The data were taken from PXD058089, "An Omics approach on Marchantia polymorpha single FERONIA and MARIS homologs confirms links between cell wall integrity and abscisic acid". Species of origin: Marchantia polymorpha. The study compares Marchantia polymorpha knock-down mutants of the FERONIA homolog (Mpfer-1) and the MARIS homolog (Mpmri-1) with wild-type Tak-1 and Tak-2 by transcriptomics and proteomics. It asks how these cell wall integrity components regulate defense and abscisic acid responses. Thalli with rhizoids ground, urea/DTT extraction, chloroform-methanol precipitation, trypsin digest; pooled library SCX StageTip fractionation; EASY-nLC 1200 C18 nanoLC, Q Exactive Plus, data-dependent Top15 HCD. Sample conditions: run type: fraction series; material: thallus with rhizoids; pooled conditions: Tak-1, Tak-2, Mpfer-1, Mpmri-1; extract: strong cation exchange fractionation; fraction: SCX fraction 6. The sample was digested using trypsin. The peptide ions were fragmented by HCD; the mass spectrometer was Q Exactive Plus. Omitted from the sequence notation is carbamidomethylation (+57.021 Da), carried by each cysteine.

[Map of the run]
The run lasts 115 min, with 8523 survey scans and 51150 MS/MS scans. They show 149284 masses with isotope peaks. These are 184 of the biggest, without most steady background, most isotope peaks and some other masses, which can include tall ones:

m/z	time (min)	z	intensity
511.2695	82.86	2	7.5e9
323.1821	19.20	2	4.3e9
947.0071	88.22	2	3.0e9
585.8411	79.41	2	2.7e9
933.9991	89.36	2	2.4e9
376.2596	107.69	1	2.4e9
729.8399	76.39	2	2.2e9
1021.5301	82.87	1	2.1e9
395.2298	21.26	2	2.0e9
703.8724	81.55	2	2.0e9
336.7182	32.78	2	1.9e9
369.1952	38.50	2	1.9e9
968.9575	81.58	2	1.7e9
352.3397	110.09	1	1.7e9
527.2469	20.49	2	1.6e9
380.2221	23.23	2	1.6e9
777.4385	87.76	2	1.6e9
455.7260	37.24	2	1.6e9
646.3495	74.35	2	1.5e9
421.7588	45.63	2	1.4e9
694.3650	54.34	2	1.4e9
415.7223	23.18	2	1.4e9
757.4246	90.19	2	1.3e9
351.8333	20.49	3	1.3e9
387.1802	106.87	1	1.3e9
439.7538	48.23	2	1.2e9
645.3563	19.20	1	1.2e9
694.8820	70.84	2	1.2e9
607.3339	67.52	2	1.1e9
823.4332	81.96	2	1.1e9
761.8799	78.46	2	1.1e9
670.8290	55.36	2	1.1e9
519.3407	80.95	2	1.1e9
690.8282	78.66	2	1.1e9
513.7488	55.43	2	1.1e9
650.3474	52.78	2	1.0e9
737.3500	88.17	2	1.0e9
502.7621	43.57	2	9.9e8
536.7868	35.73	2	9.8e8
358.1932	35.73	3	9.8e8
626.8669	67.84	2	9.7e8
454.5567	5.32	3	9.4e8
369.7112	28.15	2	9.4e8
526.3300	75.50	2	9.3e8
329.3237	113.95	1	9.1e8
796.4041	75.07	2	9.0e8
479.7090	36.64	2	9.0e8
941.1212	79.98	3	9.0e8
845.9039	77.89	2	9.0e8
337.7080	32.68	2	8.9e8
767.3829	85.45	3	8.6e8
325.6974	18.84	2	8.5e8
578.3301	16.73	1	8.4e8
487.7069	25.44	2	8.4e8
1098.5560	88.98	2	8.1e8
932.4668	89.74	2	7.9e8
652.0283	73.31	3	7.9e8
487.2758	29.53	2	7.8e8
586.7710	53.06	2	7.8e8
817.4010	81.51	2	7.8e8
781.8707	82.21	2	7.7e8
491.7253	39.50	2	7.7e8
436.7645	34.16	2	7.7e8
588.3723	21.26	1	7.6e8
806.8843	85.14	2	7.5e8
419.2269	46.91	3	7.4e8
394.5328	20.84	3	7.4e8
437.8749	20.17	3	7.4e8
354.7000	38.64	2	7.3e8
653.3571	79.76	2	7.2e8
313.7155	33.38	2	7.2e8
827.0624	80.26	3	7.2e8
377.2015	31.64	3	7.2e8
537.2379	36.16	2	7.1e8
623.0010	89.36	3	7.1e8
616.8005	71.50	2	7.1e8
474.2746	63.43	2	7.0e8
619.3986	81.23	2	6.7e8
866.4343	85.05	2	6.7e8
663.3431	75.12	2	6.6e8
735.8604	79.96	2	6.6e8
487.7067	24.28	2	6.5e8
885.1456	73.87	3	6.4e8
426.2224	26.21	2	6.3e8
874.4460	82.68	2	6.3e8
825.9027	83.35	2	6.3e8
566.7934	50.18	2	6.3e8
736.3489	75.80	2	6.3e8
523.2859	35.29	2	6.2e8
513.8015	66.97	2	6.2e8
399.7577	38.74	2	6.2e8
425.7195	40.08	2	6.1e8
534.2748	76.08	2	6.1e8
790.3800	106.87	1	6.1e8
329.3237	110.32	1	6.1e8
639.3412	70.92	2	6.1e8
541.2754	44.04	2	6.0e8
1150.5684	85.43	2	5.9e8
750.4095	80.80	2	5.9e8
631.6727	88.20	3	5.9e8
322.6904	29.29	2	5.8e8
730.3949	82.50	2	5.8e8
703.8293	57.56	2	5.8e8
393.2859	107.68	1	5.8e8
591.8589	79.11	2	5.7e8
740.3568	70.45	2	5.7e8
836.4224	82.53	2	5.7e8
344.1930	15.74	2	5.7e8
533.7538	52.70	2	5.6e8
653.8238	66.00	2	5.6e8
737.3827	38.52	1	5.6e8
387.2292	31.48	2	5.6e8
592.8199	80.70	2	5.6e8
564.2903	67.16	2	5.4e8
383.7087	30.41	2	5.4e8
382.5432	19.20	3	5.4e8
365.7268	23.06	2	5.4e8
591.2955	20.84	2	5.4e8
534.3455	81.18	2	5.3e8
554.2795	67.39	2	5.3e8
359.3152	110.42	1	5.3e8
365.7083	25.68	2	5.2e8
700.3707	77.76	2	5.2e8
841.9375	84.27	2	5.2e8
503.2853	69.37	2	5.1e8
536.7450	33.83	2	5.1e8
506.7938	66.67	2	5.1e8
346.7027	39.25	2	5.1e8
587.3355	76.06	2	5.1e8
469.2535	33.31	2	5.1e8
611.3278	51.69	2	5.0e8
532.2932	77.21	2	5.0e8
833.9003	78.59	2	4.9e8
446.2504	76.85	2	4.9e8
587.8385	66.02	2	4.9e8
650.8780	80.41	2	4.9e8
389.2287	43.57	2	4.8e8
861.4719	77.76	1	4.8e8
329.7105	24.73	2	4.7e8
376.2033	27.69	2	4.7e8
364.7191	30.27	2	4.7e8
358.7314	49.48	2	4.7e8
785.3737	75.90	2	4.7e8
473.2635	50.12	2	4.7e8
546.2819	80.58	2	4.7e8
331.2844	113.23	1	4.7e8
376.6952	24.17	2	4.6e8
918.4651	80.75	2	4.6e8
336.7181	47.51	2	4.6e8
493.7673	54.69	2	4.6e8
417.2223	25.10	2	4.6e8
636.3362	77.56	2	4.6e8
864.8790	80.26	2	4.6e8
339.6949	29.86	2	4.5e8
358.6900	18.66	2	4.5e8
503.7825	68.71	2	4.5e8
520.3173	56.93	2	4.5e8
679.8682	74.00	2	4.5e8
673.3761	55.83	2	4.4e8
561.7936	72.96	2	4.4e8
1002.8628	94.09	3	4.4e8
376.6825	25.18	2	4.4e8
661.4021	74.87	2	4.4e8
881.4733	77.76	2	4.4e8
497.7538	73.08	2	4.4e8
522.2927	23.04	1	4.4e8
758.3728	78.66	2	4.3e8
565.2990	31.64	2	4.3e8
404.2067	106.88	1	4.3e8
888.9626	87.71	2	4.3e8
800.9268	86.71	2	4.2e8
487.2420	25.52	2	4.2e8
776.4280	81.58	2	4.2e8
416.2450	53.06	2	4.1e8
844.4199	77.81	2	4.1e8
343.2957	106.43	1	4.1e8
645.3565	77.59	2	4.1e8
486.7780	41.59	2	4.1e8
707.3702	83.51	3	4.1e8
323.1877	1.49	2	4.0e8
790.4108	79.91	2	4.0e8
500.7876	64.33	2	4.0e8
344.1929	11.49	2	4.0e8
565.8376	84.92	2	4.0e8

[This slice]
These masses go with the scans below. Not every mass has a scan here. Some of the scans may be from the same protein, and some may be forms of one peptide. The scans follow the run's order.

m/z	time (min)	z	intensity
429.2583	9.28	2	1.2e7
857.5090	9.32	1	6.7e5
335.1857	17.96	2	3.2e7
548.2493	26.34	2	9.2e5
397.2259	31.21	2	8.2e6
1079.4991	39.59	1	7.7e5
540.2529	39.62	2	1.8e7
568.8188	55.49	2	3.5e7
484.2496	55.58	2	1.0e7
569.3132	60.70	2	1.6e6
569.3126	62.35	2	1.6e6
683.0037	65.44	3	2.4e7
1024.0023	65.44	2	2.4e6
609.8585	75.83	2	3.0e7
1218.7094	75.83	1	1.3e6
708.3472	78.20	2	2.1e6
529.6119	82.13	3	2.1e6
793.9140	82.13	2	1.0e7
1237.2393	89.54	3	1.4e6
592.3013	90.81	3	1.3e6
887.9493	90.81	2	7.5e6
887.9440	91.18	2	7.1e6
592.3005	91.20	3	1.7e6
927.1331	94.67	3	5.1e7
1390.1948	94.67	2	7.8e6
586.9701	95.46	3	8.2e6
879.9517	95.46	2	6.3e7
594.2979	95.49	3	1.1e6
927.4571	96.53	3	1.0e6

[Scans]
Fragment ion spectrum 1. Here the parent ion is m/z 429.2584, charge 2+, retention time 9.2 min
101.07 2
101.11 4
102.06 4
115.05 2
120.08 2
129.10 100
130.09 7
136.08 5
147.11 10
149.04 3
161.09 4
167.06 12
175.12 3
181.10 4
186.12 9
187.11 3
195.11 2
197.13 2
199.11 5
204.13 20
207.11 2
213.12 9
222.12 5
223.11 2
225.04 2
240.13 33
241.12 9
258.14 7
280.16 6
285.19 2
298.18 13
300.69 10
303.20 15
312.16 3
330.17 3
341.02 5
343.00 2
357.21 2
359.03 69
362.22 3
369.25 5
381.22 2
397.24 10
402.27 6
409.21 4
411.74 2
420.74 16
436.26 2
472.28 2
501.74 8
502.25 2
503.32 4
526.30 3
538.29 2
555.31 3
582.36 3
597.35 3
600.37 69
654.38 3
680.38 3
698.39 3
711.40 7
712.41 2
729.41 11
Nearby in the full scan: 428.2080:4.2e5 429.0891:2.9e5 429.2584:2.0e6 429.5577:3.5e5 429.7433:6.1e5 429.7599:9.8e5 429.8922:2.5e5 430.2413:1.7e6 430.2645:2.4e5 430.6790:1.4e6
Top candidate: KEPTVVGK
Match confidence: 99%
Ion assignments:
ion	m/z
y(1)-H2O	129.10
y(6)	600.37
b(2)-H2O	240.13
y(2)	204.13
precursor-NH3++	420.74
y(3)	303.20
internal PTV	298.18
y(7)	729.41
internal PTVV	397.24
y(1)	147.11
y(6)++	300.69
b(2)-NH3	241.12
y(2)-H2O	186.12
b(2)	258.14
y(1)-NH3	130.09
b(7)	711.40
internal PTV-H2O	280.16
y(4)	402.27
internal PT	199.11
y(5)	503.32
internal PT-H2O	181.10
imm(E)	102.06
a(1)	101.11
b(6)	654.38
b(5)	555.31
y(2)-NH3	187.11
y(6)-H2O	582.36
internal TVVG	357.21
y(3)-H2O	285.19

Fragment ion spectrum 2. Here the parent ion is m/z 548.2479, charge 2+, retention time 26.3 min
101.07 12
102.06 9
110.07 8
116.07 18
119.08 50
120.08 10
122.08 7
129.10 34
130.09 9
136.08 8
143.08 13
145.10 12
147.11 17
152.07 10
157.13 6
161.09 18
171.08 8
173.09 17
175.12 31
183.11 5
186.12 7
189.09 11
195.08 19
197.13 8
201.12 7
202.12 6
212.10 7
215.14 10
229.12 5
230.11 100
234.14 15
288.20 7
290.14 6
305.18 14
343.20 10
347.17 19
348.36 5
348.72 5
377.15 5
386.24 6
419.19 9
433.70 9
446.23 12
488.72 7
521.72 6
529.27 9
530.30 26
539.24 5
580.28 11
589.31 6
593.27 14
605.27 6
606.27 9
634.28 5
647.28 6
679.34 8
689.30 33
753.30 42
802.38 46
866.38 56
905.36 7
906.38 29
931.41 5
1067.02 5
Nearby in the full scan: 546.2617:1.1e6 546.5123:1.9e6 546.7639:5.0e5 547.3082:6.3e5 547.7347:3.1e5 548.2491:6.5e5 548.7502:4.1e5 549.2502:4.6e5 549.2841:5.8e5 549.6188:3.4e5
Top candidate: TQICM[Oxidation]VGDR
Match confidence: 99%
Ion assignments:
ion	m/z
b(2)	230.11
y(7)	866.38
y(7)-CH4SO	802.38
y(6)	753.30
y(6)-CH4SO	689.30
y(1)	175.12
y(3)	347.17
y(5)	593.27
y(4)	446.23
imm(Q)	101.07
b(3)	343.20
y(7)++	433.70
y(5)-CH4SO	529.27
b(2)-H2O	212.10
y(8)-H2O++	488.72
y(2)	290.14
a(2)	202.12
y(6)++	377.15

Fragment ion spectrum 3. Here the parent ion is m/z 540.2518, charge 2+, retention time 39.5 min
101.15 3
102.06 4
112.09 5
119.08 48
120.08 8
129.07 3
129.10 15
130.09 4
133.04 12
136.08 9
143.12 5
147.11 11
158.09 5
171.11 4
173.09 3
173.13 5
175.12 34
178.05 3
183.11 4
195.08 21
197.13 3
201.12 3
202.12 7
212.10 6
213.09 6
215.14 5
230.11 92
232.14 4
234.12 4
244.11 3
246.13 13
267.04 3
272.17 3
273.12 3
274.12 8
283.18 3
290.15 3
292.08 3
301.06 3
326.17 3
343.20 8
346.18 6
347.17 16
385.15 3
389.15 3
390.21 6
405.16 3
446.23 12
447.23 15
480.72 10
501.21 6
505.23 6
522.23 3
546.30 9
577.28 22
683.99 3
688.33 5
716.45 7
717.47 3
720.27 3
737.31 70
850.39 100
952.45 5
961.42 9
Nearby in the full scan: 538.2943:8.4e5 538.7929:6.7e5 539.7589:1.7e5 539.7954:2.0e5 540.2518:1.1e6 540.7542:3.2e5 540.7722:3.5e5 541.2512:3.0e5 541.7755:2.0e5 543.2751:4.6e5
Against scan 2, this peptide measures about 15.99 Da lighter. Shared peaks include that scan's b(2), b(3), y(1), y(2), y(3) and y(4). Moved by the same mass: scan 2's y(5) to 577.28, y(6) to 737.31, y(7) to 850.39.
Top candidate: TQICMVGDR
Match confidence: 99%
Ion assignments:
ion	m/z
y(7)	850.39
b(2)	230.11
y(6)	737.31
y(1)	175.12
y(5)	577.28
y(3)	347.17
internal IC-CO	246.13
y(4)	446.23
imm(C(cam))	133.04
y(8)-H2O++	480.72
y(8)-NH3	961.42
b(3)	343.20
internal IC	274.12
a(2)	202.12
b(2)-H2O	212.10
b(2)-NH3	213.09
imm(R-NH3)	112.09
y(1)-NH3	158.09
internal ICM	405.16
y(2)	290.15
y(2)-NH3	273.12
internal CM	292.08
b(3)-NH3	326.17

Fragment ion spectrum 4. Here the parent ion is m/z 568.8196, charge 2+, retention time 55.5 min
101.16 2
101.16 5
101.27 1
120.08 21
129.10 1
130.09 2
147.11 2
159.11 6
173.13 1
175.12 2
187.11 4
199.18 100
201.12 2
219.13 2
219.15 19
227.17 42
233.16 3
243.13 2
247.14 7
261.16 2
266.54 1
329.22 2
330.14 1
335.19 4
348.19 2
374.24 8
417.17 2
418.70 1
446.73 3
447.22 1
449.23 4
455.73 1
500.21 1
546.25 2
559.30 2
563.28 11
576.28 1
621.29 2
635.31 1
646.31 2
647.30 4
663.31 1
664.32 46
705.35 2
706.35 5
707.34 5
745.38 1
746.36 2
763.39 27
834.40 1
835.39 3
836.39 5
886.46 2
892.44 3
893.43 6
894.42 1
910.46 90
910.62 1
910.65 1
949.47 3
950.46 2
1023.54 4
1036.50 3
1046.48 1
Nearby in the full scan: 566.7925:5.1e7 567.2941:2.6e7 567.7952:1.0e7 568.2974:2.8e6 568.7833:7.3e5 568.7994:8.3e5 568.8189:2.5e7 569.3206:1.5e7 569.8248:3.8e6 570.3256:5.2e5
Top candidate: LIFVTNNSTK
Match confidence: 99%
Ion assignments:
ion	m/z
a(2)	199.18
y(8)	910.46
y(6)	664.32
b(2)	227.17
y(7)	763.39
imm(F)	120.08
internal FV-CO	219.15
y(5)	563.28
b(3)	374.24
internal FV	247.14
y(8)-NH3	893.43
y(4)	449.23
y(3)	335.19
y(9)	1023.54
y(6)-NH3	647.30
y(8)-H2O	892.44
y(8)-H2O++	446.73
internal IF-CO	233.16
internal VT	201.12
y(1)	147.11
internal IF	261.16
y(6)-H2O	646.31
y(5)-NH3	546.25
y(1)-NH3	130.09
internal FVT	348.19
internal TNNS	417.17
y(8)++	455.73
y(8)-NH3++	447.22
y(1)-H2O	129.10
internal TNN	330.14
y(7)-H2O	745.38
internal VT-CO	173.13

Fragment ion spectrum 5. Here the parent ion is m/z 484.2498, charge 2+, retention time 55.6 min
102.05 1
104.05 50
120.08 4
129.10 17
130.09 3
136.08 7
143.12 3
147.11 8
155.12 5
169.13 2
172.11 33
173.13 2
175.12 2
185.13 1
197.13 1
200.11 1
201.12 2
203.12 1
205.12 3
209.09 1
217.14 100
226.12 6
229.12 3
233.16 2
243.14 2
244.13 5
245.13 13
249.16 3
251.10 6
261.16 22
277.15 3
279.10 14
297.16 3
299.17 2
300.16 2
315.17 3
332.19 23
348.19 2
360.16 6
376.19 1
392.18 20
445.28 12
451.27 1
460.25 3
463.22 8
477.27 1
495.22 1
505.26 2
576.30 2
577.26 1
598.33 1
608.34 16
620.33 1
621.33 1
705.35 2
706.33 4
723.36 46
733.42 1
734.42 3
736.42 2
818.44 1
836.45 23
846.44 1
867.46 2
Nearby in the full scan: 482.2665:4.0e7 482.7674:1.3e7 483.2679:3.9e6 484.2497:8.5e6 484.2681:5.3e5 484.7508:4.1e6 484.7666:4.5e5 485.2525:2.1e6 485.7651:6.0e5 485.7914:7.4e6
Top candidate: MLDYLANK
Match confidence: 99%
Ion assignments:
ion	m/z
a(2)	217.14
imm(M)	104.05
y(6)	723.36
y(7)	836.45
y(3)	332.19
y(2)	261.16
internal LDY	392.18
y(1)-H2O	129.10
y(5)	608.34
internal DY	279.10
b(2)	245.13
y(4)	445.28
y(1)	147.11
internal DYLA	463.22
imm(Y)	136.08
b(3)	360.16
internal DY-CO	251.10
y(2)-NH3	244.13
y(6)-NH3	706.33
y(1)-NH3	130.09
internal YL	277.15
y(3)-NH3	315.17
internal LD	229.12
internal YL-CO	249.16
internal LAN	299.17
y(2)-H2O	243.14
internal YLA	348.19
internal LD-CO	201.12
y(6)-H2O	705.35
internal LA	185.13
y(7)-H2O	818.44

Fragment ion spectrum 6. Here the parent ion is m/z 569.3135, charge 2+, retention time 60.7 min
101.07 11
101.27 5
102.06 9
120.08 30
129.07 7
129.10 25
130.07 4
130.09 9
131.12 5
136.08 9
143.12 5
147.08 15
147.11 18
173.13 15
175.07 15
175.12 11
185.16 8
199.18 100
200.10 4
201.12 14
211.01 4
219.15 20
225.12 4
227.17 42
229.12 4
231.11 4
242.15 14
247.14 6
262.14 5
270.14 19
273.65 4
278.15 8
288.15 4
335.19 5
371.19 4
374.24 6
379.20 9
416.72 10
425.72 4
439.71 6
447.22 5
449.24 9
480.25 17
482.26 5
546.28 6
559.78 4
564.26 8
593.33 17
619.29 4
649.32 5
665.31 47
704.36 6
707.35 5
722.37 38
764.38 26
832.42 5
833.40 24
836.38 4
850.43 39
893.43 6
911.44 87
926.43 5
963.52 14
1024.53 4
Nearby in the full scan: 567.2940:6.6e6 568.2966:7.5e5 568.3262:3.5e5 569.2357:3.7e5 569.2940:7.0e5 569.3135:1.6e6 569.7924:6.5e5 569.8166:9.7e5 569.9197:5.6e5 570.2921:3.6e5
Compared with scan 4, this peptide measures about 0.99 Da heavier. The peaks in common include that scan's b(2), b(3), y(1), y(3) and y(4). Moved by the same mass: that scan's y(5) to 564.26, y(6) to 665.31, y(7) to 764.38, y(8) to 911.44, y(9) to 1024.53.
Top candidate: LIFVTN[Deamidated]NSTK
Match confidence: 95%
Close rivals: LIFVTNN[Deamidated]STK (prob. 5%)
The site of the modification is ambiguous.
Ion assignments (first sequence):
ion	m/z
a(2)	199.18
y(8)	911.44
y(6)	665.31
b(2)	227.17
imm(F)	120.08
y(7)	764.38
y(1)-H2O	129.10
internal FV-CO	219.15
y(1)	147.11
internal VT-CO	173.13
internal VT	201.12
y(1)-NH3	130.09
y(4)	449.24
y(5)	564.26
internal FV	247.14
b(3)	374.24
y(8)-H2O	893.43
y(3)	335.19
y(8)-H2O++	447.22
y(9)	1024.53

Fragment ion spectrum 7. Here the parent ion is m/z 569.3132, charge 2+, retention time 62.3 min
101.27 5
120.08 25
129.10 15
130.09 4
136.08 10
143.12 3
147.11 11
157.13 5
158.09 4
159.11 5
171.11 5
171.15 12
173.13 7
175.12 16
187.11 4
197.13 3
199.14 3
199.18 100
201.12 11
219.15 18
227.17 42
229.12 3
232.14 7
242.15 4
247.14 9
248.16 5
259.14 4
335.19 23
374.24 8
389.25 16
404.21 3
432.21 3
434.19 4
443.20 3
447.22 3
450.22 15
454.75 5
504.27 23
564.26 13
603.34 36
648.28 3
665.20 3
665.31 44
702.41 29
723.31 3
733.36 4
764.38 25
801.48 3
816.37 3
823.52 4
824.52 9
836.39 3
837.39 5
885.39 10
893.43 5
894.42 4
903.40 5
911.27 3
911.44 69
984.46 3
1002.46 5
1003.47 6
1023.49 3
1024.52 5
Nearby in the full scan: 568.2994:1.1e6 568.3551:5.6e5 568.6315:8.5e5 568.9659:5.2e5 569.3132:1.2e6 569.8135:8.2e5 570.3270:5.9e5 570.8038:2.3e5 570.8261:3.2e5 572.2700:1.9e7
Same precursor as scan 6, but 2 min later. A modification may sit on another residue here, which would move the fragments between the two sites. Shared peaks include scan 6's b(3), y(1), y(3), y(5), y(6), y(7), y(8) and y(9).
Top candidate: LIFVTNN[Deamidated]STK
Match confidence: 98%
Ion assignments:
ion	m/z
a(2)	199.18
y(8)	911.44
y(6)	665.31
b(2)	227.17
y(7)	764.38
imm(F)	120.08
y(3)	335.19
internal FV-CO	219.15
y(1)-H2O	129.10
y(4)	450.22
y(5)	564.26
internal VT	201.12
y(1)	147.11
internal FV	247.14
b(3)	374.24
internal VT-CO	173.13
y(8)-H2O	893.43
y(2)	248.16
y(9)	1024.52
y(1)-NH3	130.09
y(8)-NH3	894.42
y(4)-H2O	432.21
y(8)-H2O++	447.22
y(6)-NH3	648.28

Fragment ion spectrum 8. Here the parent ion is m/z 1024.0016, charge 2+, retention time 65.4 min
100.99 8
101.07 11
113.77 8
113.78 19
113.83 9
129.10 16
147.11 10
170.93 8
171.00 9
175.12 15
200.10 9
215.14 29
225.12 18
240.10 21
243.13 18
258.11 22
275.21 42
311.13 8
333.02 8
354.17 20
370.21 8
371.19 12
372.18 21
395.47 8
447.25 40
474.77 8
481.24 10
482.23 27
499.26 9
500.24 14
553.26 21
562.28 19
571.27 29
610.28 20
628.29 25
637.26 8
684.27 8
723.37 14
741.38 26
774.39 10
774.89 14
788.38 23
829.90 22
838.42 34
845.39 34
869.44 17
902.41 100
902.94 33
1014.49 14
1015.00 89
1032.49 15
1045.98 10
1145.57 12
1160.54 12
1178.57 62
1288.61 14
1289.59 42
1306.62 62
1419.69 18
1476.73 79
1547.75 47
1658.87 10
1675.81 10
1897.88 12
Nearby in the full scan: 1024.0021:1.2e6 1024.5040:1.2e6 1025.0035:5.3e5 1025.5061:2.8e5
Top candidate: ELEQAGIQYLGGPEDGDKK
Match confidence: 99%
Ion assignments:
ion	m/z
y(9)	902.41
precursor-H2O++	1015.00
y(14)	1476.73
y(11)	1178.57
y(12)	1306.62
y(15)	1547.75
y(12)-NH3	1289.59
y(2)	275.21
y(4)	447.25
y(8)	845.39
y(16)++	838.42
y(17)++	902.94
b(5)	571.27
a(2)	215.14
b(4)-H2O	482.23
b(7)	741.38
b(6)	628.29
y(7)	788.38
y(16)-NH3++	829.90
internal EQ	258.11
internal EQ-H2O	240.10
b(3)	372.18
b(5)-H2O	553.26
b(3)-H2O	354.17
b(6)-H2O	610.28
y(5)	562.28
b(2)-H2O	225.12
b(2)	243.13
y(13)	1419.69
b(8)	869.44
y(1)-H2O	129.10
b(9)	1032.49
b(7)-H2O	723.37
y(15)++ iso1	774.89
y(12)-H2O	1288.61
b(9)-H2O	1014.49
b(4)	500.24
internal LEQ	371.19
y(11)-H2O	1160.54
b(10)	1145.57
imm(Q)	101.07
y(1)	147.11
y(15)++	774.39
y(16)	1675.81
internal QA	200.10
y(10)-H2O++	499.26
internal QAGI	370.21

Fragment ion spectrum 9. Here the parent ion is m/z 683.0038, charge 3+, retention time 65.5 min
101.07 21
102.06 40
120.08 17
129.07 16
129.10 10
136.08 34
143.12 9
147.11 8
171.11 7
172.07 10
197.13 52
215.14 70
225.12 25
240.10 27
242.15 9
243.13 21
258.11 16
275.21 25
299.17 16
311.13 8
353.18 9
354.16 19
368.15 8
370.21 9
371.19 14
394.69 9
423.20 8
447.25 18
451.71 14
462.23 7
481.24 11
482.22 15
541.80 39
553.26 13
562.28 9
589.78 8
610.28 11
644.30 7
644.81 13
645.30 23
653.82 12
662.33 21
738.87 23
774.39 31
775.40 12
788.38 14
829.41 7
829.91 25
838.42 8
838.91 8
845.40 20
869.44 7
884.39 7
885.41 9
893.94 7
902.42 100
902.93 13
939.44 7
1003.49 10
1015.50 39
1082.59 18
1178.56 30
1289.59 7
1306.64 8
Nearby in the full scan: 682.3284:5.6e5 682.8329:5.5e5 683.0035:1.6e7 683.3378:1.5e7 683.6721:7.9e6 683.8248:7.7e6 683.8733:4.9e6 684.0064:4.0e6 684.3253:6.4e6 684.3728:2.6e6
The same neutral mass as scan 8, at another charge and at about the same time. The peaks in common include that scan's y(5), y(7), y(8), y(9), y(11), y(15)++, y(16)++ and y(17)++.
Top candidate: ELEQAGIQYLGGPEDGDKK
Match confidence: 99%
Ion assignments:
ion	m/z
y(9)	902.42
a(2)	215.14
a(1)	102.06
y(10)	1015.50
imm(Y)	136.08
y(15)++	774.39
y(11)	1178.56
internal EQ-H2O	240.10
b(2)-H2O	225.12
y(2)	275.21
y(16)-NH3++	829.91
y(14)++	738.87
y(12)-NH3++	645.30
b(2)	243.13
imm(Q)	101.07
y(8)	845.40
b(3)-H2O	354.16
y(4)	447.25
internal EQ	258.11
internal GIQ	299.17
internal AG	129.07
b(4)-H2O	482.22
y(7)	788.38
y(9)++	451.71
internal LEQ	371.19
y(12)-H2O++	644.81
y(17)++	902.93
b(5)-H2O	553.26
y(12)++	653.82
b(6)-H2O	610.28
y(1)-H2O	129.10
internal GI-CO	143.12
y(7)++	394.69
internal QAGI	370.21
internal LEQ-H2O	353.18
y(5)	562.28
internal IQ	242.15
y(8)++	423.20
y(16)++	838.42
y(1)	147.11
y(11)++	589.78
y(17)-H2O++	893.94
y(16)-H2O++	829.41
internal GIQY	462.23
y(12)-NH3	1289.59
b(8)	869.44
internal GI	171.11

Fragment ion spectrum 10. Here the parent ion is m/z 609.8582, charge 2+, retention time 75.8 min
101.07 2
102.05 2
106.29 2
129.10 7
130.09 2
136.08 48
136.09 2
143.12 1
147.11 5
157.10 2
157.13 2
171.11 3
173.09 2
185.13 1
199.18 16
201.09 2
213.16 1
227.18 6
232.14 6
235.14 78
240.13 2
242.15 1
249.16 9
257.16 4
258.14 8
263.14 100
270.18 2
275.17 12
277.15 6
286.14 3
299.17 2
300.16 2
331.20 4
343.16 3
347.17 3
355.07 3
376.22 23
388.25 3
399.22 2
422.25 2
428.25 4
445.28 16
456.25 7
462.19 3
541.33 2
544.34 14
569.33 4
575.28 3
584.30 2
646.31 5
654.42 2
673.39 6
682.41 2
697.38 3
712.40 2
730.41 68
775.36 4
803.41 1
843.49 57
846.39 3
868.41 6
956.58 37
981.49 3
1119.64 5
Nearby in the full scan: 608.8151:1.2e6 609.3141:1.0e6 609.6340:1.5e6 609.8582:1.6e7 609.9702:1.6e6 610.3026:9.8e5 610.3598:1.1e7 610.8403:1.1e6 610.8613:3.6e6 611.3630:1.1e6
Top candidate: VYIIGEVGIQK
Match confidence: 99%
Ion assignments:
ion	m/z
b(2)	263.14
a(2)	235.14
y(7)	730.41
y(8)	843.49
imm(Y)	136.08
y(9)	956.58
b(3)	376.22
y(4)	445.28
internal II-CO	199.18
y(5)	544.34
y(2)	275.17
internal YI-CO	249.16
y(2)-NH3	258.14
y(1)-H2O	129.10
internal YI	277.15
y(6)	673.39
internal II	227.18
y(1)	147.11
y(10)	1119.64
y(4)-NH3	428.25
y(2)-H2O	257.16
internal GEVG	343.16
internal GEV	286.14
y(3)	388.25
internal IG	171.11
y(1)-NH3	130.09
imm(E)	102.05
internal IGEV	399.22
internal IGE	300.16
internal VGI	270.18
y(8)++	422.25
y(7)-H2O	712.40
internal GIQ	299.17
imm(Q)	101.07
internal VG	157.10
internal IG-CO	143.12
internal IQ	242.15

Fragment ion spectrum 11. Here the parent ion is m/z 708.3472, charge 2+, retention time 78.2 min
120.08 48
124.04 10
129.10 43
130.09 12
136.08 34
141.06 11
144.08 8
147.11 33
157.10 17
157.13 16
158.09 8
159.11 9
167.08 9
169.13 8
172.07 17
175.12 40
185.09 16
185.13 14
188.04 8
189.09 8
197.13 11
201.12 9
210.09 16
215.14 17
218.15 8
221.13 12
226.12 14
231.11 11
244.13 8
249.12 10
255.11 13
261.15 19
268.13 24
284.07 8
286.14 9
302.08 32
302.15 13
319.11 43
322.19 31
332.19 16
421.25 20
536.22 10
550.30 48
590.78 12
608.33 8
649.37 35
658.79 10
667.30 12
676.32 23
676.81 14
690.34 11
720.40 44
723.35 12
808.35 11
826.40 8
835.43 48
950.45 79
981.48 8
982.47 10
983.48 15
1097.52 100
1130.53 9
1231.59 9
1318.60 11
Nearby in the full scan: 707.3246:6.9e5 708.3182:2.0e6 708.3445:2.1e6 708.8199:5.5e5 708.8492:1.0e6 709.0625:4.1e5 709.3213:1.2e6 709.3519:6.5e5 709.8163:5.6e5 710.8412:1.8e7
Relative to scan 5, this peptide measures about 448.19 Da heavier. Recurring here: scan 5's y(1), y(2), y(3), y(5) and y(6). Shifted by that mass: scan 5's b(3) to 808.35 (b(7) here).
Top candidate: PSTFM[Oxidation]LDYLANK
Match confidence: 99%
Ion assignments:
ion	m/z
imm(F)	120.08
y(1)-H2O	129.10
imm(Y)	136.08
y(1)	147.11
b(3)-H2O	268.13
y(2)	261.15
a(2)	157.10
b(2)	185.09
y(3)	332.19
y(8)	983.48
y(6)	723.35
y(1)-NH3	130.09
b(7)	808.35
y(11)	1318.60
b(2)-H2O	167.08
y(10)	1231.59
b(3)	286.14
y(9)	1130.53
y(5)	608.33
y(2)-NH3	244.13

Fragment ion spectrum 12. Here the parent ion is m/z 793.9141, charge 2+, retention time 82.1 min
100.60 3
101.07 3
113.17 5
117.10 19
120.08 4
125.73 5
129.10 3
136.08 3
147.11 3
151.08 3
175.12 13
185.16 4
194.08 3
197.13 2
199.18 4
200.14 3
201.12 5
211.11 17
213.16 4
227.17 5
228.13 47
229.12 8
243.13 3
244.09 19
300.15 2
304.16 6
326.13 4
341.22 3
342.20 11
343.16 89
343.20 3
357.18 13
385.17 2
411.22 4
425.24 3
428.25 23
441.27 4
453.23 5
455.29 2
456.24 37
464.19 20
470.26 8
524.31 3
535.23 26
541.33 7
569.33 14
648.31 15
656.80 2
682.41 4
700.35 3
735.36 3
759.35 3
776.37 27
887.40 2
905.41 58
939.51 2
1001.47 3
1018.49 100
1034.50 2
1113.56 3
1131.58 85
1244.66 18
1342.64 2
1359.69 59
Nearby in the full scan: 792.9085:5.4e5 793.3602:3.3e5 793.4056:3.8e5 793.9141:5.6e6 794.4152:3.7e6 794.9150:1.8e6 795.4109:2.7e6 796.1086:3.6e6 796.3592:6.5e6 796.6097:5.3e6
Top candidate: VQDIIIEQLACER
Match confidence: 99%
Ion assignments:
ion	m/z
y(8)	1018.49
b(3)	343.16
y(9)	1131.58
y(11)	1359.69
y(7)	905.41
b(2)	228.13
b(4)	456.24
y(6)	776.37
y(4)	535.23
a(4)	428.25
y(3)	464.19
internal QD	244.09
y(10)	1244.66
b(2)-NH3	211.11
y(5)	648.31
b(5)	569.33
internal QDI	357.18
y(1)	175.12
internal DII	342.20
internal QDII	470.26
internal DI	229.12
a(5)	541.33
y(2)	304.16
internal DI-CO	201.12
internal II	227.17
b(3)-NH3	326.13
b(6)	682.41
internal II-CO	199.18
internal IE	243.13
a(2)	200.14
y(8)-NH3	1001.47
y(12)-H2O++	735.36
y(6)-NH3	759.35
imm(Q)	101.07
internal DIII	455.29
y(7)-H2O	887.40
b(8)	939.51

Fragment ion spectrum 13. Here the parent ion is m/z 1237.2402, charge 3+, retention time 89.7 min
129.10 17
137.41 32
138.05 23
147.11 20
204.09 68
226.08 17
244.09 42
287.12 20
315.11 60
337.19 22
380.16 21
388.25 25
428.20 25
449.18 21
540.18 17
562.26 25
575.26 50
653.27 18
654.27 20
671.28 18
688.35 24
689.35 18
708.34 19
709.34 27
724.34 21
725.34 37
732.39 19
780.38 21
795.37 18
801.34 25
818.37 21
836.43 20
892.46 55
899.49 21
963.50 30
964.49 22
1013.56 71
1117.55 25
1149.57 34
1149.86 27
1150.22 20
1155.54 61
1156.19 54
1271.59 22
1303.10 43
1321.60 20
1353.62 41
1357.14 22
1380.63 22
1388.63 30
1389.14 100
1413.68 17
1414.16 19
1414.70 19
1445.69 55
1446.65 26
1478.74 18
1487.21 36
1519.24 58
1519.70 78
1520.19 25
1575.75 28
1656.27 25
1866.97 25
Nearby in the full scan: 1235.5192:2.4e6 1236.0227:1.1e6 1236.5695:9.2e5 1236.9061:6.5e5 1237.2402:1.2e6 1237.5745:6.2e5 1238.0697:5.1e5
Top candidate: ENPGCLFIATN[Deamidated]CDAVTHLTDAQEWAGGGSM[Oxidation]VGAIK at M+2
Match confidence: 70%
Close rivals: ENPGCLFIATNCDAVTHLTDAQ[Deamidated]EWAGGGSM[Oxidation]VGAIK at M+2 (prob. 15%)
Ion assignments (first sequence):
ion	m/z
y(27)++	1389.14
y(33)+++	1155.54
internal PGC	315.11
y(10)	892.46
y(28)++	1445.69
internal PGCLF	575.26
y(25)++	1303.10
b(2)	244.09
y(26)++	1353.62
y(12)	1149.57
y(11)	963.50
y(30)++	1575.75
internal PGCL	428.20
y(4)	388.25
b(7)-NH3	801.34
internal PGCLFI	688.35
y(27)-NH3++	1380.63
y(27)-CH4SO++	1357.14
y(11)-CH4SO	899.49
b(4)-H2O	380.16
b(6)-NH3	654.27
y(1)	147.11
b(6)-H2O	653.27
b(6)	671.28
b(5)-H2O	540.18
y(28)-CH4SO++	1413.68
b(2)-H2O	226.08
y(1)-H2O	129.10

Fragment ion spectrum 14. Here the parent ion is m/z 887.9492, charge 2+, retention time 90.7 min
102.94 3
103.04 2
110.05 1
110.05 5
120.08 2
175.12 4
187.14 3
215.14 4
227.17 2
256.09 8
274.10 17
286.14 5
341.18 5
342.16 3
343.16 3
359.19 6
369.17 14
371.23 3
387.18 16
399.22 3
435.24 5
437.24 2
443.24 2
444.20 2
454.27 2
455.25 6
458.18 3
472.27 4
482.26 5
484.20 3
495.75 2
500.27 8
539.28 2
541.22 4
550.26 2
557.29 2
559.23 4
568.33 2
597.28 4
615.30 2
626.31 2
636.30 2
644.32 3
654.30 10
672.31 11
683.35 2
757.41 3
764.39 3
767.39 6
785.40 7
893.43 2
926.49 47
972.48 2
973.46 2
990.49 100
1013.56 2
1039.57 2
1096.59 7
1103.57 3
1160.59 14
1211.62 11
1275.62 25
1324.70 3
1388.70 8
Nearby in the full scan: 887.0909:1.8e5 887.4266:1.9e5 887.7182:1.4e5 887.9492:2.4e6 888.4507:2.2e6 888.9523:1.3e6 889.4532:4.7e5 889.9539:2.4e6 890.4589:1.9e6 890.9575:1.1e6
Top candidate: GDTLIDGIPETLDM[Oxidation]LR
Match confidence: 99%
Ion assignments:
ion	m/z
y(8)	990.49
y(8)-CH4SO	926.49
y(11)	1275.62
b(3)	274.10
b(4)	387.18
y(10)	1160.59
b(4)-H2O	369.17
y(11)-CH4SO	1211.62
b(7)	672.31
b(7)-H2O	654.30
y(12)	1388.70
b(3)-H2O	256.09
b(5)	500.27
y(10)-CH4SO	1096.59
b(8)	785.40
b(8)-H2O	767.39
a(4)	359.19
internal IDG	286.14
y(3)	435.24
b(5)-H2O	482.26
internal TL	215.14
y(1)	175.12
a(5)	472.27
b(6)-H2O	597.28
a(8)	757.41
y(12)-CH4SO	1324.70
y(9)	1103.57
y(6)	764.39
a(7)	644.32
internal TL-CO	187.14
internal LIDG	399.22
y(8)++	495.75
internal DTLI	443.24
b(6)	615.30
y(4)	550.26
y(8)-H2O	972.48
internal LI	227.17
y(7)	893.43
y(8)-NH3	973.46
y(9)-CH4SO	1039.57

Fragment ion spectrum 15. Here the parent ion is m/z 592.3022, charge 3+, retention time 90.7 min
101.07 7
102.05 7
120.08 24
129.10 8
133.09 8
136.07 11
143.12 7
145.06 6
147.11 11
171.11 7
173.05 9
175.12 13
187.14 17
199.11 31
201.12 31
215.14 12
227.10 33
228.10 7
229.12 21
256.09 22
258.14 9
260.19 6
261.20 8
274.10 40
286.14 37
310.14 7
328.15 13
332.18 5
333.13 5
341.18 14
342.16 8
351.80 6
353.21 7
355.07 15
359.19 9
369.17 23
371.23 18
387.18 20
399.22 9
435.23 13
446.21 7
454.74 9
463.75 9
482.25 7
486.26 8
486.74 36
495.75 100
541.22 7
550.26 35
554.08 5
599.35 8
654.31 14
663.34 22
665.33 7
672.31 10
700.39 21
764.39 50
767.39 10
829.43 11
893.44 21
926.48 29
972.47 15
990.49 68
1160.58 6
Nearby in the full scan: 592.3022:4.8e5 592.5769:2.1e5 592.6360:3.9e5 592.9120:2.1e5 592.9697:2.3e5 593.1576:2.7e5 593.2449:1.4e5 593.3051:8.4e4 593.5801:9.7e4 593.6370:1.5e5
Same neutral mass as scan 14, in a different charge state and at about the same time. Recurring here: scan 14's y(1), y(3), y(4), y(6), y(7), y(8), y(8)++ and y(10).
Top candidate: GDTLIDGIPETLDM[Oxidation]LR
Match confidence: 99%
Ion assignments:
ion	m/z
y(8)++	495.75
y(8)	990.49
y(6)	764.39
b(3)	274.10
internal IDG	286.14
y(8)-H2O++	486.74
y(4)	550.26
internal PE	227.10
internal ID-CO	201.12
internal PE-CO	199.11
y(8)-CH4SO	926.48
b(4)-H2O	369.17
y(5)	663.34
b(3)-H2O	256.09
internal ID	229.12
y(6)-CH4SO	700.39
y(7)	893.44
b(4)	387.18
internal TL-CO	187.14
y(8)-H2O	972.47
b(7)-H2O	654.31
y(3)	435.23
y(1)	175.12
internal PET	328.15
internal TL	215.14
b(8)-H2O	767.39
b(7)	672.31
internal LIDG	399.22
a(4)	359.19
y(8)-CH4SO++	463.75
b(2)	173.05
y(4)-CH4SO	486.26
y(5)-CH4SO	599.35
imm(E)	102.05
b(5)-H2O	482.25
internal PET-H2O	310.14
internal GI	171.11
internal GI-CO	143.12
a(2)	145.06
y(10)	1160.58
y(5)++	332.18

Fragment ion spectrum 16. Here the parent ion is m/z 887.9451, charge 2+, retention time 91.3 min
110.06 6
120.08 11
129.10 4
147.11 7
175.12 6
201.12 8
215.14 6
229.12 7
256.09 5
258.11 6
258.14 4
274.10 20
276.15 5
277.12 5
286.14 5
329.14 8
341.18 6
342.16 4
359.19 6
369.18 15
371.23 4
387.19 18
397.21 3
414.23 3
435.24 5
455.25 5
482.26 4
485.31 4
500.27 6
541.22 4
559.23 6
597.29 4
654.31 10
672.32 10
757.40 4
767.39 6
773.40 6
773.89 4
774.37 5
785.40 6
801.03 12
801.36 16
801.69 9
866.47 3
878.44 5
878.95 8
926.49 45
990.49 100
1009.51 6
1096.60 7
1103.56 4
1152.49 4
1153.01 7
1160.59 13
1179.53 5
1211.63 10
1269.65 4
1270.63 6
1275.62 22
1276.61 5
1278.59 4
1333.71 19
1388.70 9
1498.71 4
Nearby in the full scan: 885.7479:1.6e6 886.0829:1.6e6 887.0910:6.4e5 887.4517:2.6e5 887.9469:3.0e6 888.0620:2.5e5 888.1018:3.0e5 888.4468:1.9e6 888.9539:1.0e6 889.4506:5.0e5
The same precursor as scan 14. Recurring here: that scan's b(8), y(1), y(3), y(8), y(9), y(10), y(11) and y(12).
Top candidate: GDTLIDGIPETLDM[Oxidation]LR
Match confidence: 99%
Ion assignments:
ion	m/z
y(8)	990.49
y(8)-CH4SO	926.49
y(11)	1275.62
b(3)	274.10
b(4)	387.19
b(4)-H2O	369.18
y(10)	1160.59
y(11)-CH4SO	1211.63
b(7)-H2O	654.31
b(7)	672.32
y(12)	1388.70
internal ID-CO	201.12
precursor-H2O++	878.95
y(10)-CH4SO	1096.60
internal ID	229.12
b(5)	500.27
b(8)-H2O	767.39
b(8)	785.40
a(4)	359.19
internal TL	215.14
y(1)	175.12
b(3)-H2O	256.09
internal IDG	286.14
y(3)	435.24
a(8)	757.40
b(5)-H2O	482.26
y(9)	1103.56
b(6)-H2O	597.29
internal GIPE	397.21

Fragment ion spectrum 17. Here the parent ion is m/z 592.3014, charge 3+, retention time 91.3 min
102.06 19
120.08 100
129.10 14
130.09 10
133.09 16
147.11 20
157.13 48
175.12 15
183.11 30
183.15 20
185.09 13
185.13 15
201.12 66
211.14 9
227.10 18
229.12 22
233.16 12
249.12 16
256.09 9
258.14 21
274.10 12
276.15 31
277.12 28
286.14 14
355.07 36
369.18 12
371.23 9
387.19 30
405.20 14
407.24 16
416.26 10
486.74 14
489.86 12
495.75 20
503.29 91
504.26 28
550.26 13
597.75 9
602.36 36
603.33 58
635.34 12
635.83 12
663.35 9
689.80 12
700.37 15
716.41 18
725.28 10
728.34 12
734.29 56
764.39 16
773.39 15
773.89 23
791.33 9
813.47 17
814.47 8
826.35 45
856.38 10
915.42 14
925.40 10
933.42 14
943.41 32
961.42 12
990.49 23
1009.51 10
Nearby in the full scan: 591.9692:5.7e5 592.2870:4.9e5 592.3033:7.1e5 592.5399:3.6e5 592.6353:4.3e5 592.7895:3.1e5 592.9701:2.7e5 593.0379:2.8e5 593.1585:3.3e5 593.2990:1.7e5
Same neutral mass as scan 14, at another charge. The peaks in common include that scan's b(3), b(4), y(1), y(4), y(6), y(8) and y(8)++.
Top candidate: GDTLIDGIPETLDM[Oxidation]LR
Match confidence: 90%
Ion assignments:
ion	m/z
b(4)	387.19
y(8)	990.49
y(8)++	495.75
imm(E)	102.06
y(6)	764.39
y(1)	175.12
y(8)-H2O++	486.74
y(4)	550.26
b(3)	274.10
b(4)-H2O	369.18
y(5)	663.35
b(3)-H2O	256.09

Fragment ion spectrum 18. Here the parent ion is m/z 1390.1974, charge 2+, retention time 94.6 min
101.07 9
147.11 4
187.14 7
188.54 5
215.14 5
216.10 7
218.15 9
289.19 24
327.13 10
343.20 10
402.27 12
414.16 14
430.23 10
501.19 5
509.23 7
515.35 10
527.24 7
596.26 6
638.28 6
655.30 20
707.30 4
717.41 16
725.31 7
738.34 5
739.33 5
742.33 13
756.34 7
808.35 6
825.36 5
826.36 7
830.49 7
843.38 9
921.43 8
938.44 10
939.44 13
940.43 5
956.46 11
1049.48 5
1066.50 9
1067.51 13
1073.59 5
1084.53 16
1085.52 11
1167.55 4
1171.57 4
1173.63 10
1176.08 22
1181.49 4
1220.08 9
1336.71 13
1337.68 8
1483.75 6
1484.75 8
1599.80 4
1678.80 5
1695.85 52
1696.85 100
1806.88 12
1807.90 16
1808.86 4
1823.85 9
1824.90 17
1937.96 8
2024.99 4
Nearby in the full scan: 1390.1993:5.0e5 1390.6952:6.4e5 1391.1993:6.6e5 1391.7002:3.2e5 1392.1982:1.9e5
Top candidate: TLQSPDNSIQPDFYTNQLSDLLAAK
Match confidence: 99%
Ion assignments:
ion	m/z
y(15) iso1	1696.85
y(15)	1695.85
y(3)	289.19
internal PDNSIQ	655.30
b(10)	1084.53
y(7)	717.41
internal SPDN	414.16
b(9)-NH3	939.44
y(12)	1336.71
y(4)	402.27
y(16)-NH3	1806.88
b(9)	956.46
internal PDN	327.13
b(3)	343.20
y(5)	515.35
b(4)	430.23
imm(Q)	101.07
b(8)	843.38
y(2)	218.15
b(7)	756.34
y(8)	830.49
internal QS	216.10
a(2)	187.14
b(8)-NH3	826.36
internal PDNSI	527.24
b(2)	215.14
b(7)-H2O	738.34
b(8)-H2O	825.36
y(1)	147.11

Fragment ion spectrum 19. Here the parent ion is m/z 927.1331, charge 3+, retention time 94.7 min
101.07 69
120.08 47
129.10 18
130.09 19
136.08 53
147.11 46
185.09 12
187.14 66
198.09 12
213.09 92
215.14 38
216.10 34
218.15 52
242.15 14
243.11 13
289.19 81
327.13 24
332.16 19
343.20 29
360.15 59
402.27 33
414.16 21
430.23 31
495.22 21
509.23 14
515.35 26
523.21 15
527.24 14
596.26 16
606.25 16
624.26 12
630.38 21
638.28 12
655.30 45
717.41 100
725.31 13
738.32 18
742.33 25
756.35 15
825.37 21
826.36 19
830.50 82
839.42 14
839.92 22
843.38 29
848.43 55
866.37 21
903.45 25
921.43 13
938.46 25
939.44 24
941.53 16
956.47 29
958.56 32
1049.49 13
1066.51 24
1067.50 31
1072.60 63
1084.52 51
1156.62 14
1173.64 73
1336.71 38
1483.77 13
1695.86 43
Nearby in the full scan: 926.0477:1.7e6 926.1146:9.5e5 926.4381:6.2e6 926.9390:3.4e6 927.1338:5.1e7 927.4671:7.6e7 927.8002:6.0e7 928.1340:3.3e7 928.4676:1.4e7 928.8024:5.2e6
The same neutral mass as scan 18, at another charge and at about the same time. Shared peaks include scan 18's y(2), y(3), y(4), y(5), y(7), y(8), y(12) and y(15).
Top candidate: TLQSPDNSIQPDFYTNQLSDLLAAK
Match confidence: 99%
Ion assignments:
ion	m/z
y(7)	717.41
internal PD	213.09
y(8)	830.50
y(3)	289.19
y(11)	1173.64
imm(Q)	101.07
a(2)	187.14
y(10)	1072.60
internal PDF	360.15
y(15)++	848.43
imm(Y)	136.08
y(2)	218.15
b(10)	1084.52
imm(F)	120.08
y(1)	147.11
internal PDNSIQ	655.30
y(15)	1695.86
b(2)	215.14
y(12)	1336.71
internal QS	216.10
y(4)	402.27
y(9)	958.56
b(10)-NH3	1067.50
b(4)	430.23
b(8)	843.38
b(3)	343.20
b(9)	956.47
y(5)	515.35
b(9)-H2O	938.46
y(16)-H2O++	903.45
b(9)-NH3	939.44
b(10)-H2O	1066.51
internal PDN	327.13
y(15)-NH3++	839.92
b(8)-H2O	825.37
internal SPDN	414.16
y(6)	630.38
y(1)-NH3	130.09
b(8)-NH3	826.36
y(1)-H2O	129.10
y(9)-NH3	941.53
internal PDFY	523.21
b(7)	756.35
internal LQ	242.15
internal PDNSI	527.24
y(15)-H2O++	839.42
y(11)-NH3	1156.62
internal NQ	243.11
y(13)	1483.77
internal QS-H2O	198.09
internal SP	185.09
internal PDFYT	624.26

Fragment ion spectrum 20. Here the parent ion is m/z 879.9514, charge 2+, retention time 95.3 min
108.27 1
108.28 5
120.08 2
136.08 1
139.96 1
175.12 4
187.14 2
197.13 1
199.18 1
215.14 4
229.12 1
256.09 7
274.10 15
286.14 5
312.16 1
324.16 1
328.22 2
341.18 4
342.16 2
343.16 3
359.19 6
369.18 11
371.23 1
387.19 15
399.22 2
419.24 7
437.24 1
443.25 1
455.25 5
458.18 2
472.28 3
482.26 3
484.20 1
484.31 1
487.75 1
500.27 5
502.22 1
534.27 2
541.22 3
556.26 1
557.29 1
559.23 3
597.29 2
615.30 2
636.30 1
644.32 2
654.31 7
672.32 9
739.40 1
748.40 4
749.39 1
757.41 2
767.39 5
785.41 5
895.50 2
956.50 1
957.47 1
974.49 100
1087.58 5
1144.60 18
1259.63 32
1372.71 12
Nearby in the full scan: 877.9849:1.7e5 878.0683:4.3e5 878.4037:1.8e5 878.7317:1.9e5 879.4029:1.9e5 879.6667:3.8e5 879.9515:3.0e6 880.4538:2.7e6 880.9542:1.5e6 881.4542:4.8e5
Relative to scan 16, the neutral mass is about 15.99 Da lighter. Recurring here: that scan's b(3), b(4), b(5), b(7), b(8) and y(1). Shifted by that mass: scan 16's y(3) to 419.24, y(8) to 974.49, y(9) to 1087.58, y(10) to 1144.60, y(11) to 1259.63.
Top candidate: GDTLIDGIPETLDMLR
Match confidence: 99%
Ion assignments:
ion	m/z
y(8)	974.49
y(11)	1259.63
y(10)	1144.60
b(3)	274.10
b(4)	387.19
y(12)	1372.71
b(4)-H2O	369.18
b(7)	672.32
y(3)	419.24
b(3)-H2O	256.09
b(7)-H2O	654.31
a(4)	359.19
b(5)	500.27
b(8)	785.41
internal IDG	286.14
b(8)-H2O	767.39
y(9)	1087.58
y(6)	748.40
internal TL	215.14
y(1)	175.12
b(5)-H2O	482.26
a(5)	472.28
internal LIDG	399.22
b(6)-H2O	597.29
a(8)	757.41
y(4)	534.27
internal TL-CO	187.14
a(7)	644.32
internal TLI	328.22
b(6)	615.30
y(8)-NH3	957.47
y(8)++	487.75
internal DTLI	443.25
internal PETLD	556.26
internal TL-H2O	197.13
internal ID	229.12

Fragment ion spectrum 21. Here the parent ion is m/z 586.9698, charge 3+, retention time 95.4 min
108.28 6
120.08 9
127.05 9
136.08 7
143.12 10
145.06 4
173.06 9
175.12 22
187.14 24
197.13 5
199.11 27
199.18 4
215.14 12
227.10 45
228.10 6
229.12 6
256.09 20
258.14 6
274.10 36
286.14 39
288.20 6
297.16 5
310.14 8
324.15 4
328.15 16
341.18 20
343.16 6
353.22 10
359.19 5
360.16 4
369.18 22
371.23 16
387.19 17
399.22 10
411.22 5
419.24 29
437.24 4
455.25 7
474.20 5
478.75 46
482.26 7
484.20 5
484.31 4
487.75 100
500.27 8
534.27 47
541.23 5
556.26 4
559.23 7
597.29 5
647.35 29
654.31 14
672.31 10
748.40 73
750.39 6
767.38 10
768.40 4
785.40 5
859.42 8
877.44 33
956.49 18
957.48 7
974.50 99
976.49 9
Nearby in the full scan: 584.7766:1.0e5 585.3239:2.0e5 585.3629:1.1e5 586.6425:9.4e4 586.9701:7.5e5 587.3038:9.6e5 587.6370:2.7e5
The same neutral mass as scan 20, at another charge and at about the same time. The peaks in common include that scan's b(7), b(8), y(1), y(3), y(4), y(6), y(8) and y(8)++.
Top candidate: GDTLIDGIPETLDMLR
Match confidence: 99%
Ion assignments:
ion	m/z
y(8)++	487.75
y(8)	974.50
y(6)	748.40
y(4)	534.27
y(8)-H2O++	478.75
internal PE	227.10
internal IDG	286.14
b(3)	274.10
y(7)	877.44
y(3)	419.24
y(5)	647.35
internal PE-CO	199.11
internal TL-CO	187.14
b(4)-H2O	369.18
y(1)	175.12
b(3)-H2O	256.09
y(8)-H2O	956.49
b(4)	387.19
internal PET	328.15
b(7)-H2O	654.31
internal TL	215.14
internal LIDG	399.22
b(7)	672.31
b(2)	173.06
b(5)	500.27
y(7)-H2O	859.42
internal PET-H2O	310.14
b(5)-H2O	482.26
internal ID	229.12
y(2)	288.20
internal TL-H2O	197.13
b(8)	785.40
a(4)	359.19
b(6)-H2O	597.29
internal PETLD	556.26
internal LDM	360.16
a(2)	145.06

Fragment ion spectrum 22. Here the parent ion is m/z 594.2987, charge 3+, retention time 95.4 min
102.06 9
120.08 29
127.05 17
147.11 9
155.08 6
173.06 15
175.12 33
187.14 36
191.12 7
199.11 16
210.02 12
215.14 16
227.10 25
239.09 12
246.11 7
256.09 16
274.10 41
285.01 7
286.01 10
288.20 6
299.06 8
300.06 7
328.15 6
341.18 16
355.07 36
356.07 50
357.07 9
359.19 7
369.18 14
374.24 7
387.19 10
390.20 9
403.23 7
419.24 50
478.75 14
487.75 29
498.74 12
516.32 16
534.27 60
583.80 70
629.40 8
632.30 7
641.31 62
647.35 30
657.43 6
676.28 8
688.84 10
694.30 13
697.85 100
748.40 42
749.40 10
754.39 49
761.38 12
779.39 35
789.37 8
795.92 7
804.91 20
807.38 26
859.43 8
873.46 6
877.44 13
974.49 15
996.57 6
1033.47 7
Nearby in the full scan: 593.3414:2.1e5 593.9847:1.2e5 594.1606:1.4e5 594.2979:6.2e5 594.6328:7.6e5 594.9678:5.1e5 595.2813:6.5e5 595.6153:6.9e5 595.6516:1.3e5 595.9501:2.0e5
Against scan 20, this peptide measures about 21.99 Da heavier. Recurring here: that scan's b(3), b(4), y(1), y(3), y(4), y(6), y(8) and y(8)++. Moved by the same mass: that scan's b(7) to 694.30, b(8) to 807.38.
Top candidate: GDTLIDGIPETLDMLR with a sodium ion in place of a proton (+21.982 Da) (unlocalised)
Match confidence: 90%
Ion assignments:
ion	m/z
y(12)++	697.85
y(11)++	641.31
y(4)	534.27
y(3)	419.24
y(13)++	754.39
y(6)	748.40
b(3)	274.10
internal TL-CO	187.14
a(8)	779.39
y(1)	175.12
y(5)	647.35
y(8)++	487.75
b(8)	807.38
internal PE	227.10
y(14)++	804.91
internal TL	215.14
b(3)-H2O	256.09
internal PE-CO	199.11
b(2)	173.06
y(8)	974.49
b(4)-H2O	369.18
y(8)-H2O++	478.75
y(7)	877.44
b(7)	694.30
y(12)-H2O++	688.84
b(4)	387.19
imm(E)	102.06
y(7)-H2O	859.43
b(7)-H2O	676.28
b(8)-H2O	789.37
y(14)-H2O++	795.92
b(10)	1033.47
a(4)	359.19
y(11)-H2O++	632.30
a(3)	246.11
internal PET	328.15
y(2)	288.20

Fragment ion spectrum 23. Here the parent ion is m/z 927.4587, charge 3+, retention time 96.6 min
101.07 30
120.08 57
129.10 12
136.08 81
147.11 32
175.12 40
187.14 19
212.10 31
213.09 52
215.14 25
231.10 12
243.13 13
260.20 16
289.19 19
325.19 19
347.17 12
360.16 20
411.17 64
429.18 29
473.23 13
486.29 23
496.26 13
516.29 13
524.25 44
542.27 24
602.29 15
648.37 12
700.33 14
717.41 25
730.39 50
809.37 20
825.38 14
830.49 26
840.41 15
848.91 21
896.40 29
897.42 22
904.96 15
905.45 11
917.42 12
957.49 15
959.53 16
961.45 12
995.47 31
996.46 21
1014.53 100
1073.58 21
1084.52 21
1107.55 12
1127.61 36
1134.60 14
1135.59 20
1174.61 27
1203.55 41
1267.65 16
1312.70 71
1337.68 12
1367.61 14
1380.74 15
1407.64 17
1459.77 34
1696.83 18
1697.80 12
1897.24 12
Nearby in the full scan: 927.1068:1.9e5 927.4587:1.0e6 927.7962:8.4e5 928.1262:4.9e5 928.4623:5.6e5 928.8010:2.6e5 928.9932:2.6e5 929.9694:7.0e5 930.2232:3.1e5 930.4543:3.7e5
Relative to scan 18, the neutral mass is about 0.97 Da heavier. Shared peaks include that scan's b(2), b(10), y(1), y(3), y(7) and y(8). Shifted by that mass: scan 18's y(12) to 1337.68, y(15) to 1696.83.
Top candidate: TLQSPDNSIQPDFYTNQ[Deamidated]LSDLLAAK
Match confidence: 80%
Close rivals: TLQSPDNSIQPDFYTN[Deamidated]QLSDLLAAK (prob. 10%)
The site of the modification is ambiguous.
Ion assignments (first sequence):
ion	m/z
imm(Y)	136.08
imm(F)	120.08
y(1)	147.11
imm(Q)	101.07
y(11)	1174.61
y(8)	830.49
y(7)	717.41
b(2)	215.14
y(15)++	848.91
b(10)	1084.52
y(10)	1073.58
internal PDF	360.16
a(2)	187.14
b(3)-H2O	325.19
y(3)	289.19
y(15)	1696.83
y(9)	959.53
y(15)-NH3++	840.41
b(8)-H2O	825.38
y(12)	1337.68
y(1)-H2O	129.10

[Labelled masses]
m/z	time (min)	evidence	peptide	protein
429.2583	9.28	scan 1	KEPTVVGK	phosphoglycolate phosphatase (A0AAF6AUG4)
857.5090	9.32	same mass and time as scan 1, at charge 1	KEPTVVGK	phosphoglycolate phosphatase (A0AAF6AUG4)
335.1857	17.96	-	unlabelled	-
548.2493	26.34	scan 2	TQICM[Oxidation]VGDR	phosphoglycolate phosphatase (A0AAF6AUG4)
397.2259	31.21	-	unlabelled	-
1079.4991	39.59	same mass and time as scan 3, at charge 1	TQICMVGDR	phosphoglycolate phosphatase (A0AAF6AUG4)
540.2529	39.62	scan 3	TQICMVGDR	phosphoglycolate phosphatase (A0AAF6AUG4)
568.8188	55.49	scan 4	LIFVTNNSTK	phosphoglycolate phosphatase (A0AAF6AUG4)
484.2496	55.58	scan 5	MLDYLANK	phosphoglycolate phosphatase (A0AAF6AUG4)
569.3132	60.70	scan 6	LIFVTN[Deamidated]NSTK (site uncertain)	phosphoglycolate phosphatase (A0AAF6AUG4)
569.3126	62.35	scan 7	LIFVTNN[Deamidated]STK	phosphoglycolate phosphatase (A0AAF6AUG4)
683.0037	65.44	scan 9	ELEQAGIQYLGGPEDGDKK	phosphoglycolate phosphatase (A0AAF6AUG4)
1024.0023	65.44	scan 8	ELEQAGIQYLGGPEDGDKK	phosphoglycolate phosphatase (A0AAF6AUG4)
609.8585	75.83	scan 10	VYIIGEVGIQK	phosphoglycolate phosphatase (A0AAF6AUG4)
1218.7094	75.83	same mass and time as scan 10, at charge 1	VYIIGEVGIQK	phosphoglycolate phosphatase (A0AAF6AUG4)
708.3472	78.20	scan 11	PSTFM[Oxidation]LDYLANK	phosphoglycolate phosphatase (A0AAF6AUG4)
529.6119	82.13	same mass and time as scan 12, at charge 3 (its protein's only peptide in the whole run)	VQDIIIEQLACER	Acyl carrier protein (A0A176W493) (rests on one peptide)
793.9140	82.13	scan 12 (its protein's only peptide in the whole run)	VQDIIIEQLACER	Acyl carrier protein (A0A176W493) (rests on one peptide)
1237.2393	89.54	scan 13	ENPGCLFIATN[Deamidated]CDAVTHLTDAQEWAGGGSM[Oxidation]VGAIK at M+2 (uncertain)	phosphoglycolate phosphatase (A0AAF6AUG4)
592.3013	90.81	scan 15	GDTLIDGIPETLDM[Oxidation]LR	phosphoglycolate phosphatase (A0AAF6AUG4)
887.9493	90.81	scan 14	GDTLIDGIPETLDM[Oxidation]LR	phosphoglycolate phosphatase (A0AAF6AUG4)
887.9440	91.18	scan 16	GDTLIDGIPETLDM[Oxidation]LR	phosphoglycolate phosphatase (A0AAF6AUG4)
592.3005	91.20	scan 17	GDTLIDGIPETLDM[Oxidation]LR	phosphoglycolate phosphatase (A0AAF6AUG4)
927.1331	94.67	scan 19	TLQSPDNSIQPDFYTNQLSDLLAAK	phosphoglycolate phosphatase (A0AAF6AUG4)
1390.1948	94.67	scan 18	TLQSPDNSIQPDFYTNQLSDLLAAK	phosphoglycolate phosphatase (A0AAF6AUG4)
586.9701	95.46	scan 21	GDTLIDGIPETLDMLR	phosphoglycolate phosphatase (A0AAF6AUG4)
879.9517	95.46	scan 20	GDTLIDGIPETLDMLR	phosphoglycolate phosphatase (A0AAF6AUG4)
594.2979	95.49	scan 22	GDTLIDGIPETLDMLR with a sodium ion in place of a proton (+21.982 Da); the site is not settled	phosphoglycolate phosphatase (A0AAF6AUG4)
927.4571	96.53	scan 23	TLQSPDNSIQPDFYTNQ[Deamidated]LSDLLAAK (site uncertain)	phosphoglycolate phosphatase (A0AAF6AUG4)

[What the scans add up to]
- Scans 1, 2, 3, 4, 5, 6, 7, 8, 9, 10, 11, 13, 14, 15, 16, 17, 18, 19, 20, 21, 22 and 23: 10 peptides of phosphoglycolate phosphatase (Mp_1g26280, A0AAF6AUG4). These scans cover residues 108-123, 129-138, 181-210, 250-284, 289-308, 314-322 and 349-373 of its 378 residues.